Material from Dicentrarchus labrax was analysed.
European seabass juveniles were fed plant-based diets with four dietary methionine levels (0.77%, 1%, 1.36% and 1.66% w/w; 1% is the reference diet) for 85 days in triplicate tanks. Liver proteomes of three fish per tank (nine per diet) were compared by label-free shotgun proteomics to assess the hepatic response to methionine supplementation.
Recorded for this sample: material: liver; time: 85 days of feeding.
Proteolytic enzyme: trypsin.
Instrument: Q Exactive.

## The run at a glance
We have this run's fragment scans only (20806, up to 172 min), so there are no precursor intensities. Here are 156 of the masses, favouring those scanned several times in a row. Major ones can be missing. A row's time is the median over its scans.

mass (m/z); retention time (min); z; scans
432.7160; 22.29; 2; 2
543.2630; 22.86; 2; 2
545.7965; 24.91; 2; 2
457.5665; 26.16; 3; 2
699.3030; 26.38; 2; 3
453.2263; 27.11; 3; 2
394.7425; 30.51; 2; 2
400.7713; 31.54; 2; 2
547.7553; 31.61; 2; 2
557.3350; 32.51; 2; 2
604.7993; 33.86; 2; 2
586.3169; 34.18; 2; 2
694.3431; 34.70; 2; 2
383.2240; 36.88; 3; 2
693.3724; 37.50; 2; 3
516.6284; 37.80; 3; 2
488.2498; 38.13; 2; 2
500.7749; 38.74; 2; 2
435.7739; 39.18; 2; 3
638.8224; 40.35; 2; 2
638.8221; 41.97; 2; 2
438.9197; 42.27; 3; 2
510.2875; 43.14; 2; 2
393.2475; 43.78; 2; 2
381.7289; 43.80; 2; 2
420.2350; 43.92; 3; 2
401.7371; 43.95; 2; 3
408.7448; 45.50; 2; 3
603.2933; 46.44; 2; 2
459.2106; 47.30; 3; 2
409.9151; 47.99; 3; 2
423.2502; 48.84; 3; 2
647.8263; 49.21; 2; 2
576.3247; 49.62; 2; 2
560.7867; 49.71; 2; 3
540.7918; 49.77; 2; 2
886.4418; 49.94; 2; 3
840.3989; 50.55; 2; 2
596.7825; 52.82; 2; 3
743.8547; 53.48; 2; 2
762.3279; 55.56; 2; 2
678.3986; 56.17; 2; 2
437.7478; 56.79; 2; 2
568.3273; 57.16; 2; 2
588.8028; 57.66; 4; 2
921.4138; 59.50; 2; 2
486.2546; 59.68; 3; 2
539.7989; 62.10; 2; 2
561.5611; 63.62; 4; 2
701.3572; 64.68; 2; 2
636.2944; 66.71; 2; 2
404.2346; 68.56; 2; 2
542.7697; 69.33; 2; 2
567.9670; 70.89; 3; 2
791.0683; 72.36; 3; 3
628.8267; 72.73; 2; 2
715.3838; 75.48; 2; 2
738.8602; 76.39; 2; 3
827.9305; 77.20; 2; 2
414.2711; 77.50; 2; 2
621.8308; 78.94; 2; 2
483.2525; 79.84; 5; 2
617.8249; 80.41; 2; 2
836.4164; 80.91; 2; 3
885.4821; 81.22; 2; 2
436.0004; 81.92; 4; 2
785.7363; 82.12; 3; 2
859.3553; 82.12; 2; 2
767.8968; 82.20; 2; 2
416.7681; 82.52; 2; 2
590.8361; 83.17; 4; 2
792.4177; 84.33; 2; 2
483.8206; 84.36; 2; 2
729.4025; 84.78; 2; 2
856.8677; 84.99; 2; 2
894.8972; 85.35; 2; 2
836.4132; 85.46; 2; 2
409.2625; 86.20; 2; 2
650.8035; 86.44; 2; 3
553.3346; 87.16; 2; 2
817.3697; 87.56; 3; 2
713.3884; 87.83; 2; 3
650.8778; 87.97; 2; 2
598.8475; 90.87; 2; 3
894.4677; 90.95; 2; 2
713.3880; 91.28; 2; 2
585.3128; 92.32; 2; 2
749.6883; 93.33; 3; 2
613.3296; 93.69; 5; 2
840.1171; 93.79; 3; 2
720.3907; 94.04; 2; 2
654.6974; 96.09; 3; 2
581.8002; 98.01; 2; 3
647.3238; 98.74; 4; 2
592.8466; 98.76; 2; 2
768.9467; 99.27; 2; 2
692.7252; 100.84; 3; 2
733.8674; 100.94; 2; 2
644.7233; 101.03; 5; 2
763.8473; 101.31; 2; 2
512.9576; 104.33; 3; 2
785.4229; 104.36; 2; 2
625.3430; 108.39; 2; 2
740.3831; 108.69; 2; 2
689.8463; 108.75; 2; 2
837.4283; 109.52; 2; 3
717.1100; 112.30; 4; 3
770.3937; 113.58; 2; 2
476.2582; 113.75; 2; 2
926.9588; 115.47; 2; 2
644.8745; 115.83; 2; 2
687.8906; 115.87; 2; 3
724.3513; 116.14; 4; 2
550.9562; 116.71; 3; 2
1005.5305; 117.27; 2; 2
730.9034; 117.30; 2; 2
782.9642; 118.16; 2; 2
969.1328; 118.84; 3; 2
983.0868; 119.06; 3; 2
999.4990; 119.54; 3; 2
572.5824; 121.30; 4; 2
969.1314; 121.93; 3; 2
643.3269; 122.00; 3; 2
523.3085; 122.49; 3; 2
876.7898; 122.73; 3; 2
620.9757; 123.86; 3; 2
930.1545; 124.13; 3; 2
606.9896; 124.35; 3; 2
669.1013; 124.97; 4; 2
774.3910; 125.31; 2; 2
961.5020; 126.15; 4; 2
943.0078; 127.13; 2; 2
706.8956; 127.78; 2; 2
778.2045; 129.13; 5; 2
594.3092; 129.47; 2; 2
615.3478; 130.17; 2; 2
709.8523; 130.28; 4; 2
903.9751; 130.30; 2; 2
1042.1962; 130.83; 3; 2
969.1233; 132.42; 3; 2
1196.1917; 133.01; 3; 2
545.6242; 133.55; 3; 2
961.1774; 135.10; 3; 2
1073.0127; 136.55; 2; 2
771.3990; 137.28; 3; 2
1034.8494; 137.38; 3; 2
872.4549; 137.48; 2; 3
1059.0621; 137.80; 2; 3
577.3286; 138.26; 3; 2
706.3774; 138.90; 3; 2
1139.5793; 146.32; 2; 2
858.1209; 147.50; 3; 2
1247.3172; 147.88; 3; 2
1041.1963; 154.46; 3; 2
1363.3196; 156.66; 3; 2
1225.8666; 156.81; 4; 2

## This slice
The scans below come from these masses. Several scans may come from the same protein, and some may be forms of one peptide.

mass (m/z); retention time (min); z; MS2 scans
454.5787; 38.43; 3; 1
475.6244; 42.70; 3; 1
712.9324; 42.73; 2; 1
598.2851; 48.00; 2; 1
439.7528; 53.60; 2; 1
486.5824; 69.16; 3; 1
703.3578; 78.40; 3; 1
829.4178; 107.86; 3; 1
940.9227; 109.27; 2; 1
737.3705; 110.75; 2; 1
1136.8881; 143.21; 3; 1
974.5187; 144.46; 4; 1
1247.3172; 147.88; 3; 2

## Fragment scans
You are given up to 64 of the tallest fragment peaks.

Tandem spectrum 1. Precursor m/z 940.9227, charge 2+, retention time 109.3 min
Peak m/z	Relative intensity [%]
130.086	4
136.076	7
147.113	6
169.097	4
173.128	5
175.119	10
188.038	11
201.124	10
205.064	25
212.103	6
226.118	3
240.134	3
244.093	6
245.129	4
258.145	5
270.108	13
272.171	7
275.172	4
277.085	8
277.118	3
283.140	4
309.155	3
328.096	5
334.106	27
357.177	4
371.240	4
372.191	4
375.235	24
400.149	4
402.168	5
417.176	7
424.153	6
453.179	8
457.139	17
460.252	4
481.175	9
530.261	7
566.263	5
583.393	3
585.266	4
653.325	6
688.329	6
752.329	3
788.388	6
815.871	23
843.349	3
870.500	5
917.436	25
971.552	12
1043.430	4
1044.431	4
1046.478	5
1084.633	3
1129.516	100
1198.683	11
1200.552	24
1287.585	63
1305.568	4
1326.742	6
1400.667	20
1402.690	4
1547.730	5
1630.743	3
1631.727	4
Proposed sequence: GM[Oxidation]EFLSAPDTYYDSLR (99%)
Fragment matches:
  175.119 y(1)
  375.235 y(3)
  653.325 y(5)
  917.436 y(7)
  1129.516 y(9)
  1200.552 y(10)
  1287.585 y(11)
  1400.667 y(12)
  1547.730 y(13)
  205.064 b(2)
  334.106 b(3)
  481.175 b(4)
  752.329 b(7)
  270.108 b(3)-64
  417.176 b(4)-64
  530.261 b(5)-64
  688.329 b(7)-64
  453.179 a(4)
  169.097 int AP
  173.128 int LS-28
  201.124 int LS
  277.085 int M[Oxidation]E
  277.118 int EF
  424.153 int M[Oxidation]EF
  136.076 Y immonium

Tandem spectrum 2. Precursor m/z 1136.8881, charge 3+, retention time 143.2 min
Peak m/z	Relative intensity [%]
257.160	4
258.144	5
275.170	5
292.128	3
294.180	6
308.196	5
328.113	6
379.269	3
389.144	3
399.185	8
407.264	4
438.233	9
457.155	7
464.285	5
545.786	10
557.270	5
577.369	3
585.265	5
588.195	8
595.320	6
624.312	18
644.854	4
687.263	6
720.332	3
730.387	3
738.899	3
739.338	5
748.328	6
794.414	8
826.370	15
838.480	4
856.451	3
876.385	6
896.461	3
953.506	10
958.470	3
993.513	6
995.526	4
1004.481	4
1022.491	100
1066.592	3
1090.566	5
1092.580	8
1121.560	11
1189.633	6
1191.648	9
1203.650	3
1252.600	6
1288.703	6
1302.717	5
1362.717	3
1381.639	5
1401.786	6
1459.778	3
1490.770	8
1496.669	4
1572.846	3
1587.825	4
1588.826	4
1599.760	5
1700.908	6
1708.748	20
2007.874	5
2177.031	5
Proposed sequence: LPPVGLNFIDHVVGNQPDDEMVPVSDWYQK (99%)
Fragment matches:
  275.170 y(2)
  438.233 y(3)
  624.312 y(4)
  739.338 y(5)
  826.370 y(6)
  1022.491 y(8)
  1121.560 y(9)
  1252.600 y(10)
  1381.639 y(11)
  1496.669 y(12)
  1708.748 y(14)
  2007.874 y(17)
  1599.760 y(28)^2
  308.196 b(3)
  407.264 b(4)
  464.285 b(5)
  577.369 b(6)
  838.480 b(8)
  1066.592 b(10)
  1203.650 b(11)
  1302.717 b(12)
  1401.786 b(13)
  1572.846 b(15)
  1700.908 b(16)
  257.160 y(2)-18
  258.144 y(2)-17
  1004.481 y(8)-18
  379.269 a(4)
  292.128 int YQ
  294.180 int PPV
  328.113 int PDD
  389.144 int SDW
  399.185 int PVSD
  457.155 int PDDE
  585.265 int PVSDW
  588.195 int PDDEM
  687.263 int PDDEMV
  748.328 int PVSDWY

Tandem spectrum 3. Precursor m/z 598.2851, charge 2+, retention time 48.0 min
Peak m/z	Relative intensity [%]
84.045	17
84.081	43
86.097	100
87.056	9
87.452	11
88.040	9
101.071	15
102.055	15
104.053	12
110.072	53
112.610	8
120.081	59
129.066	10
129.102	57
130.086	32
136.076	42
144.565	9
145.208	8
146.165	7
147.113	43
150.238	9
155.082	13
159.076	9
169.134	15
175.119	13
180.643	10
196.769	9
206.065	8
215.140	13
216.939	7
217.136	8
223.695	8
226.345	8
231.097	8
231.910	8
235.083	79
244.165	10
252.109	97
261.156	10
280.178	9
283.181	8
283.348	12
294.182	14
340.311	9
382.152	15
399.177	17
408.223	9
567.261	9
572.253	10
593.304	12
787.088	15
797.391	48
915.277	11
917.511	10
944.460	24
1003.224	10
Proposed sequence: NHFGFGAGNFK (99%)
Fragment matches:
  147.113 y(1)
  294.182 y(2)
  408.223 y(3)
  593.304 y(6)
  797.391 y(8)
  944.460 y(9)
  252.109 b(2)
  399.177 b(3)
  129.102 y(1)-18
  130.086 y(1)-17
  235.083 b(2)-17
  382.152 b(3)-17
  87.056 a(1)
  101.071 int GA-28
  129.066 int GA
  84.081 K-17 immonium
  110.072 H immonium
  120.081 F immonium

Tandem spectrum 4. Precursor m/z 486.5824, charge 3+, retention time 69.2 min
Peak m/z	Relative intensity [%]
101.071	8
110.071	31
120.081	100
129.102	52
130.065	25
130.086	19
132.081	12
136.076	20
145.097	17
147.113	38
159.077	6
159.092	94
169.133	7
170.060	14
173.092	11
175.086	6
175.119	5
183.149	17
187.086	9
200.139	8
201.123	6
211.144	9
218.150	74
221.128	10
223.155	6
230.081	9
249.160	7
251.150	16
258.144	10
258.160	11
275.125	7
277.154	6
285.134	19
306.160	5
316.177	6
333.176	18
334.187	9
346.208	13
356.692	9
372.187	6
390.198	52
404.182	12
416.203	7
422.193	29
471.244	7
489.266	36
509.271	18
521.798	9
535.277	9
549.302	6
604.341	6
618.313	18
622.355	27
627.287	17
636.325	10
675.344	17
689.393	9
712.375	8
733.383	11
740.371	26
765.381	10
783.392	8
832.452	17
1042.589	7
Proposed sequence: FHHLTFWVGN[Deamidated]AK (99%)
Fragment matches:
  147.113 y(1)
  218.150 y(2)
  333.176 y(3)
  390.198 y(4)
  489.266 y(5)
  675.344 y(6)
  285.134 b(2)
  422.193 b(3)
  535.277 b(4)
  636.325 b(5)
  783.392 b(6)
  129.102 y(1)-18
  130.086 y(1)-17
  200.139 y(2)-18
  201.123 y(2)-17
  372.187 y(4)-18
  187.086 y(4)-17^2
  404.182 b(3)-18
  618.313 b(5)-18
  765.381 b(6)-18
  223.155 int HL-28
  251.150 int HL
  275.125 int HH
  110.071 H immonium
  120.081 F immonium
  159.092 W immonium

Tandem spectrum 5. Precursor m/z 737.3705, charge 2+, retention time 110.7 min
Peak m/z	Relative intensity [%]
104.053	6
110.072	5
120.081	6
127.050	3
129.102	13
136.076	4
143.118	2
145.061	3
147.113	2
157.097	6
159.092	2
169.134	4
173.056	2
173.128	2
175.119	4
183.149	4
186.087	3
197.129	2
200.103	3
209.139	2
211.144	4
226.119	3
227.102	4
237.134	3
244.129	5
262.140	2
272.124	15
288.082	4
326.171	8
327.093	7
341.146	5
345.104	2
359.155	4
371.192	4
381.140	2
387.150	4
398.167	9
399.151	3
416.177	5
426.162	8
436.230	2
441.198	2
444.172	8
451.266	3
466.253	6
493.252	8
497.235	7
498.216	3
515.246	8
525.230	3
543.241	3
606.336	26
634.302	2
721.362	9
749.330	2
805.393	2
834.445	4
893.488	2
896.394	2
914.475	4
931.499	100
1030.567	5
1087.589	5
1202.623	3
Proposed sequence: VGDN[Deamidated]GVPLDLGFNR (99%)
Fragment matches:
  175.119 y(1)
  436.230 y(3)
  493.252 y(4)
  606.336 y(5)
  721.362 y(6)
  834.445 y(7)
  931.499 y(8)
  466.253 y(8)^2
  1030.567 y(9)
  1087.589 y(10)
  1202.623 y(11)
  157.097 b(2)
  272.124 b(3)
  387.150 b(4)
  444.172 b(5)
  543.241 b(6)
  914.475 y(8)-17
  426.162 b(5)-18
  525.230 b(6)-18
  129.102 a(2)
  244.129 a(3)
  359.155 a(4)
  416.177 a(5)
  515.246 a(6)
  145.061 int GD-28
  169.134 int VP-28
  173.056 int GD
  183.149 int PL-28
  197.129 int VP
  211.144 int PL
  288.082 int GDN[Deamidated]
  326.171 int PLD
  345.104 int GDN[Deamidated]G
  120.081 F immonium

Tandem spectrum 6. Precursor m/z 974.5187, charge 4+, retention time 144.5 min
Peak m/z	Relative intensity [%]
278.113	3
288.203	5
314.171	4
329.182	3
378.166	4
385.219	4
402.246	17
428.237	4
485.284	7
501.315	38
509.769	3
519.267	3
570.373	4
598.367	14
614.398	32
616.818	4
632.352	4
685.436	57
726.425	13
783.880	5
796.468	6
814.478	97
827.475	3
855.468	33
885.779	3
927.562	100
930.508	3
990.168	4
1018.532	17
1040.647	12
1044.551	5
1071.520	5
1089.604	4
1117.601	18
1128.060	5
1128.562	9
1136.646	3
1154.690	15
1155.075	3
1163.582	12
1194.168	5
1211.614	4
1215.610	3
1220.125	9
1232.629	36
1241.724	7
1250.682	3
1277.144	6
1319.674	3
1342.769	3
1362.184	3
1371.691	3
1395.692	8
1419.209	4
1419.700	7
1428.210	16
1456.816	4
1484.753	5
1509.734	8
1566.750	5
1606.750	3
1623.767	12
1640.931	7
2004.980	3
Proposed sequence: RISQIQEYVDYNGGPGVQHIALNTSNIIEAIVNLR (99%)
Fragment matches:
  288.203 y(2)
  402.246 y(3)
  501.315 y(4)
  614.398 y(5)
  685.436 y(6)
  814.478 y(7)
  927.562 y(8)
  1040.647 y(9)
  1154.690 y(10)
  1241.724 y(11)
  1342.769 y(12)
  1456.816 y(13)
  1640.931 y(15)
  1136.646 y(21)^2
  1250.682 y(24)^2
  485.284 b(4)
  598.367 b(5)
  726.425 b(6)
  855.468 b(7)
  428.237 b(7)^2
  1018.532 b(8)
  509.769 b(8)^2
  1117.601 b(9)
  1232.629 b(10)
  616.818 b(10)^2
  1395.692 b(11)
  1509.734 b(12)
  1566.750 b(13)
  783.880 b(13)^2
  1623.767 b(14)
  2004.980 b(18)
  1071.520 b(19)^2
  1128.060 b(20)^2
  1163.582 b(21)^2
  1220.125 b(22)^2
  1277.144 b(23)^2
  1428.210 b(26)^2
  1484.753 b(27)^2
  990.168 b(27)^3
  385.219 y(3)-17
  796.468 y(7)-18
  1215.610 b(10)-17
  1606.750 b(14)-17
  1155.075 b(21)-17^2
  1211.614 b(22)-17^2
  1362.184 b(25)-18^2
  1419.209 b(26)-18^2
  1419.700 b(26)-17^2
  570.373 a(5)
  827.475 a(7)
  1089.604 a(9)
  278.113 int YN
  314.171 int IEA
  329.182 int ISQ
  378.166 int YVD
  519.267 int PGVQH
  632.352 int PGVQHI
  1128.562 b(20)^2 isotope

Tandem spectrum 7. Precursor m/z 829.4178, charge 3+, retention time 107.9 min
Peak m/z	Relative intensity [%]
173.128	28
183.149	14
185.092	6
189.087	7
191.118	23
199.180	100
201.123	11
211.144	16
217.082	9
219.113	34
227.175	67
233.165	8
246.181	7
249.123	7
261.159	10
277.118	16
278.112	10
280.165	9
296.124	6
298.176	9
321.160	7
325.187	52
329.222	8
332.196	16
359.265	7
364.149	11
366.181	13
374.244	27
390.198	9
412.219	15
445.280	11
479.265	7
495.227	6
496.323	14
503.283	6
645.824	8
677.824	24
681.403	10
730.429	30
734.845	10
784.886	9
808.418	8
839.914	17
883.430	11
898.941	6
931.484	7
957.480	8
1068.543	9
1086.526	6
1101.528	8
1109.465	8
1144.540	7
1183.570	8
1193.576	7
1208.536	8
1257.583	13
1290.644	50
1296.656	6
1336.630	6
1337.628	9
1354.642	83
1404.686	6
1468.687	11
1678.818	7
Proposed sequence: IIFAFESPLNPGNEEM[Oxidation]GQHLVK (99%)
Fragment matches:
  246.181 y(2)
  359.265 y(3)
  496.323 y(4)
  681.403 y(6)
  957.480 y(8)
  1086.526 y(9)
  1257.583 y(11)
  1354.642 y(12)
  677.824 y(12)^2
  1468.687 y(13)
  734.845 y(13)^2
  1678.818 y(15)
  839.914 y(15)^2
  883.430 y(16)^2
  227.175 b(2)
  374.244 b(3)
  445.280 b(4)
  808.418 b(7)
  1290.644 y(12)-64
  1336.630 y(12)-18
  645.824 y(12)-64^2
  1404.686 y(13)-64
  199.180 a(2)
  183.149 int PL-28
  185.092 int SP
  189.087 int ES-28
  191.118 int FA-28
  211.144 int PL
  217.082 int ES
  219.113 int FA
  233.165 int IF-28
  249.123 int FE-28
  261.159 int IF
  277.118 int FE
  280.165 int SPL-18
  298.176 int SPL
  325.187 int PLN
  332.196 int IFA
  364.149 int FES
  366.181 int FAF
  412.219 int SPLN
  479.265 int IFAF
  495.227 int FAFE
  1337.628 y(12)-18 isotope

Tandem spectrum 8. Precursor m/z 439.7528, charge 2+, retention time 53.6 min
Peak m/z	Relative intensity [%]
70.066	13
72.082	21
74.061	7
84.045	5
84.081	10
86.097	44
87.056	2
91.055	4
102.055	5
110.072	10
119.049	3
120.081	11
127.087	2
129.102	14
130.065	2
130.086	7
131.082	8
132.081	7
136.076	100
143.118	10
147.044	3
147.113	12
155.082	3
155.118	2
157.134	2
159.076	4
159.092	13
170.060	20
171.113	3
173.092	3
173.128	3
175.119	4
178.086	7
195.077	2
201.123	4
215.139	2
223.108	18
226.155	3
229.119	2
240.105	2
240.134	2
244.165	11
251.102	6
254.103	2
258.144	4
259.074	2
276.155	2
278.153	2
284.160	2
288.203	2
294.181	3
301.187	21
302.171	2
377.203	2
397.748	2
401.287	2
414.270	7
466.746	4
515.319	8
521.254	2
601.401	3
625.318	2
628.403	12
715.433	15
Proposed sequence: YSLTIGPK (99%)
Fragment matches:
  147.113 y(1)
  244.165 y(2)
  301.187 y(3)
  414.270 y(4)
  515.319 y(5)
  628.403 y(6)
  715.433 y(7)
  251.102 b(2)
  129.102 y(1)-18
  130.086 y(1)-17
  226.155 y(2)-18
  284.160 y(3)-17
  223.108 a(2)
  127.087 int GP-28
  143.118 int IG-28
  155.082 int GP
  171.113 int IG
  173.128 int SL-28
  201.123 int SL
  215.139 int LT
  302.171 int SLT
  70.066 P immonium
  74.061 T immonium
  84.081 K-17 immonium
  86.097 L/I immonium
  136.076 Y immonium

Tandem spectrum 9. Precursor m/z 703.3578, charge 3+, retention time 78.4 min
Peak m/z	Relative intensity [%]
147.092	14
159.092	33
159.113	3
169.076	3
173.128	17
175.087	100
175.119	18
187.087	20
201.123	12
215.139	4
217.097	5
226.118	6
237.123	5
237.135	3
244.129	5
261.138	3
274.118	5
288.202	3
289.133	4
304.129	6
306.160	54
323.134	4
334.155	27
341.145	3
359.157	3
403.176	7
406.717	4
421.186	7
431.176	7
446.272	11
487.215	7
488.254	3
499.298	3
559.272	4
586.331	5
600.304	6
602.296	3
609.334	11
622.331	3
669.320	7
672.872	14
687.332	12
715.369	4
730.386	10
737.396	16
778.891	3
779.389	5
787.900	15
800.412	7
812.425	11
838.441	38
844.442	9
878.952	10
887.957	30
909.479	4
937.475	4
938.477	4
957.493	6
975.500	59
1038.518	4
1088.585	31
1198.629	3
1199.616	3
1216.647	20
Proposed sequence: FWSIDDKQIHTQYSALR (99%)
Fragment matches:
  175.119 y(1)
  288.202 y(2)
  446.272 y(4)
  609.334 y(5)
  737.396 y(6)
  838.441 y(7)
  975.500 y(8)
  488.254 y(8)^2
  1088.585 y(9)
  1216.647 y(10)
  672.872 y(11)^2
  730.386 y(12)^2
  787.900 y(13)^2
  844.442 y(14)^2
  887.957 y(15)^2
  334.155 b(2)
  421.186 b(3)
  957.493 y(8)-18
  1198.629 y(10)-18
  1199.616 y(10)-17
  778.891 y(13)-18^2
  779.389 y(13)-17^2
  878.952 y(15)-18^2
  403.176 b(3)-18
  306.160 a(2)
  173.128 int SI-28
  201.123 int SI
  244.129 int DK
  274.118 int WS
  359.157 int DDK
  431.176 int SIDD
  487.215 int DDKQ
  159.092 W immonium

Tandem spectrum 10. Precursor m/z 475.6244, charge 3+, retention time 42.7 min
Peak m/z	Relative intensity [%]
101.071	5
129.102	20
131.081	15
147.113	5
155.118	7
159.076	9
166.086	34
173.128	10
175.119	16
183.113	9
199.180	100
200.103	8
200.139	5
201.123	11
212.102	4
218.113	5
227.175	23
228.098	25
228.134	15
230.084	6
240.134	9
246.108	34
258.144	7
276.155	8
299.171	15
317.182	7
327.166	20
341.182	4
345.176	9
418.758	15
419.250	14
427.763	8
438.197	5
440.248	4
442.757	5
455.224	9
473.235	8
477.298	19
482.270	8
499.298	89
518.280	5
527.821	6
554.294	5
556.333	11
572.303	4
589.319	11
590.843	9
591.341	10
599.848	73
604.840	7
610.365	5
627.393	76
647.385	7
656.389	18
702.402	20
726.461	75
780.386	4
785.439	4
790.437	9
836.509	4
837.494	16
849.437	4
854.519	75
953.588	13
Proposed sequence: ILSGTVQVKPNIR (99%)
Fragment matches:
  175.119 y(1)
  499.298 y(4)
  627.393 y(5)
  726.461 y(6)
  854.519 y(7)
  427.763 y(7)^2
  953.588 y(8)
  477.298 y(8)^2
  527.821 y(9)^2
  556.333 y(10)^2
  599.848 y(11)^2
  656.389 y(12)^2
  227.175 b(2)
  482.270 y(4)-17
  610.365 y(5)-17
  837.494 y(7)-17
  419.250 y(7)-17^2
  590.843 y(11)-18^2
  591.341 y(11)-17^2
  647.385 y(12)-18^2
  199.180 a(2)
  131.081 int GT-28
  159.076 int GT
  173.128 int LS-28
  183.113 int LS-18
  200.139 int VQ-28
  201.123 int LS
  212.102 int PN
  228.098 int SGT-18
  228.134 int VQ
  240.134 int LSG-18
  246.108 int SGT
  258.144 int LSG
  345.176 int SGTV
  101.071 Q immonium

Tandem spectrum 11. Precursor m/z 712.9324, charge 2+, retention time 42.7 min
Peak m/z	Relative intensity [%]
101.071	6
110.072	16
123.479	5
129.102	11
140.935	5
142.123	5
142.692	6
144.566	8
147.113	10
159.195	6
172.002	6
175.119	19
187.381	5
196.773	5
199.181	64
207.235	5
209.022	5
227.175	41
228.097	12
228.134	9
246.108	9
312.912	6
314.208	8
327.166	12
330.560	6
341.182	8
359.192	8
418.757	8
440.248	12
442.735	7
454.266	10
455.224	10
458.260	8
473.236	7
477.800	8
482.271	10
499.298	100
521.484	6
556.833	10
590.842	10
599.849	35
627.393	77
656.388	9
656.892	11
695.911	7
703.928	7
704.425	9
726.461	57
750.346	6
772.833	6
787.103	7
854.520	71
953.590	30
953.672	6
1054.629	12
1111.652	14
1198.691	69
The same neutral mass as scan 10, in a different charge state and at about the same time. Recurring here: scan 10's y(1), y(4), y(5), y(6), y(7), y(8), y(11)^2 and y(12)^2.
Proposed sequence: ILSGTVQVKPNIR (99%)
Fragment matches:
  175.119 y(1)
  499.298 y(4)
  627.393 y(5)
  726.461 y(6)
  854.520 y(7)
  953.590 y(8)
  1054.629 y(9)
  1111.652 y(10)
  1198.691 y(11)
  599.849 y(11)^2
  656.388 y(12)^2
  227.175 b(2)
  314.208 b(3)
  482.271 y(4)-17
  590.842 y(11)-18^2
  454.266 b(5)-18
  199.181 a(2)
  703.928 p-18^2
  704.425 p-17^2
  228.097 int SGT-18
  228.134 int VQ
  246.108 int SGT
  359.192 int LSGT
  101.071 Q immonium
  656.892 y(12)^2 isotope

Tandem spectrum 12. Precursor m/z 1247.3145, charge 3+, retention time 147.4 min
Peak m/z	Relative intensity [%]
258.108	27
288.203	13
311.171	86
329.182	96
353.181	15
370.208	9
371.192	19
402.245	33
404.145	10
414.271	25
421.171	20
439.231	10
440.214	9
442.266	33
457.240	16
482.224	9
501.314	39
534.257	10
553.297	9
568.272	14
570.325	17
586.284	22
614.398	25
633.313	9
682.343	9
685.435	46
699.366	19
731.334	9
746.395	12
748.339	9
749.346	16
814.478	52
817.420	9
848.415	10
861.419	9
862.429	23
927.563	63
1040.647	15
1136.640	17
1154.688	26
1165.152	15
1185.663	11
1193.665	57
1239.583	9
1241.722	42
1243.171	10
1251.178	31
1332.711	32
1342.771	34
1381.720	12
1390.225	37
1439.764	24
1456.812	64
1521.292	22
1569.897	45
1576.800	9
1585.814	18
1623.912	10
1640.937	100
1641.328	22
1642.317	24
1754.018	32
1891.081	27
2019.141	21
Compared with scan 6, the neutral mass is about 155.12 Da lighter. Recurring here: scan 6's y(8), y(9), y(10), y(11), y(12), y(13), y(15) and y(21)^2.
Proposed sequence: ISQIQEYVDYN[Deamidated]GGPGVQHIALNTSNIIEAIVNLR (99%)
Fragment matches:
  288.203 y(2)
  402.245 y(3)
  501.314 y(4)
  614.398 y(5)
  685.435 y(6)
  814.478 y(7)
  927.563 y(8)
  1040.647 y(9)
  1154.688 y(10)
  1241.722 y(11)
  1342.771 y(12)
  1456.812 y(13)
  1569.897 y(14)
  1640.937 y(15)
  1754.018 y(16)
  1891.081 y(17)
  2019.141 y(18)
  1136.640 y(21)^2
  1165.152 y(22)^2
  1193.665 y(23)^2
  1251.178 y(24)^2
  1332.711 y(25)^2
  1390.225 y(26)^2
  1439.764 y(27)^2
  1521.292 y(28)^2
  1585.814 y(29)^2
  329.182 b(3)
  442.266 b(4)
  570.325 b(5)
  699.366 b(6)
  862.429 b(7)
  1239.583 b(10)
  1623.912 y(15)-17
  1381.720 y(26)-17^2
  1576.800 y(29)-18^2
  1641.328 y(30)-17^2
  311.171 b(3)-18
  553.297 b(5)-17
  682.343 b(6)-17
  414.271 a(4)
  258.108 int QE
  353.181 int IQE-18
  370.208 int QIQ
  371.192 int IQE
  421.171 int QEY
  457.240 int SQIQ
  534.257 int IQEY

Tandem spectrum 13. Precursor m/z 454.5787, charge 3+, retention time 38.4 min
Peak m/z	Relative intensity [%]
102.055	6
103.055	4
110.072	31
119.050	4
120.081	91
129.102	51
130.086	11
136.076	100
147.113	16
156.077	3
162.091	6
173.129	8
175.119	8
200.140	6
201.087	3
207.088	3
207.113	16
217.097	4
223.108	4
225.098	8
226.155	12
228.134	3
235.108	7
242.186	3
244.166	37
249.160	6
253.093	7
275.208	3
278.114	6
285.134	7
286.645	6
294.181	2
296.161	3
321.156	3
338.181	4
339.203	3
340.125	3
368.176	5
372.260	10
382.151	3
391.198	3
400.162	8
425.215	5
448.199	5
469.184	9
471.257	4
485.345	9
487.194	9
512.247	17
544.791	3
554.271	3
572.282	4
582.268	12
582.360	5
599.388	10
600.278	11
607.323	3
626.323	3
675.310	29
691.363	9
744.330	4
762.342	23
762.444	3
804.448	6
Proposed sequence: FDHSLYNLKPK (99%)
Fragment matches:
  147.113 y(1)
  244.166 y(2)
  372.260 y(3)
  485.345 y(4)
  599.388 y(5)
  400.162 b(3)
  487.194 b(4)
  600.278 b(5)
  129.102 y(1)-18
  130.086 y(1)-17
  226.155 y(2)-18
  582.360 y(5)-17
  382.151 b(3)-18
  469.184 b(4)-18
  582.268 b(5)-18
  235.108 a(2)
  572.282 a(5)
  200.140 int NL-28
  207.088 int HS-18
  225.098 int HS
  228.134 int NL
  242.186 int LK
  253.093 int DH
  278.114 int YN
  338.181 int HSL
  340.125 int DHS
  391.198 int LYN
  110.072 H immonium
  120.081 F immonium
  136.076 Y immonium

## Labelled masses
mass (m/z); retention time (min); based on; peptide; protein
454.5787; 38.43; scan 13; FDHSLYNLKPK; Flavin-containing monooxygenase (A0A8C4GFU2)
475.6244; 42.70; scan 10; ILSGTVQVKPNIR; Flavin-containing monooxygenase (A0A8C4GFU2)
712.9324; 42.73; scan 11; ILSGTVQVKPNIR; Flavin-containing monooxygenase (A0A8C4GFU2)
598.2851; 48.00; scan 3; NHFGFGAGNFK; hpda
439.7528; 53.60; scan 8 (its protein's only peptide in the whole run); YSLTIGPK; Properdin (A0A8P4KNM1) (rests on one peptide)
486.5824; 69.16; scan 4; FHHLTFWVGN[Deamidated]AK; hpda
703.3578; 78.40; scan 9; FWSIDDKQIHTQYSALR; hpda
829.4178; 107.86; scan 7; IIFAFESPLNPGNEEM[Oxidation]GQHLVK; hpda
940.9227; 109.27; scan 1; GM[Oxidation]EFLSAPDTYYDSLR; hpda
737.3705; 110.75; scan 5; VGDN[Deamidated]GVPLDLGFNR; Flavin-containing monooxygenase (A0A8C4GFU2)
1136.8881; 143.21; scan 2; LPPVGLNFIDHVVGNQPDDEMVPVSDWYQK; hpda
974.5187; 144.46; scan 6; RISQIQEYVDYNGGPGVQHIALNTSNIIEAIVNLR; hpda
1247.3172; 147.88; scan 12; ISQIQEYVDYN[Deamidated]GGPGVQHIALNTSNIIEAIVNLR; hpda

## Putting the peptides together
- Scans 1, 2, 3, 4, 6, 7, 9 and 12: 8 peptides of 4-hydroxyphenylpyruvate dioxygenase (hpda, A0A8C4GVK9). These scans cover residues 19-30, 67-88, 174-203, 210-226, 249-283, 286-301 and 356-366 of its 398 residues.
- Scans 5, 10, 11 and 13: 3 peptides of Flavin-containing monooxygenase (A0A8C4GFU2). These scans cover residues 233-246, 272-282 and 300-312 of its 556 residues.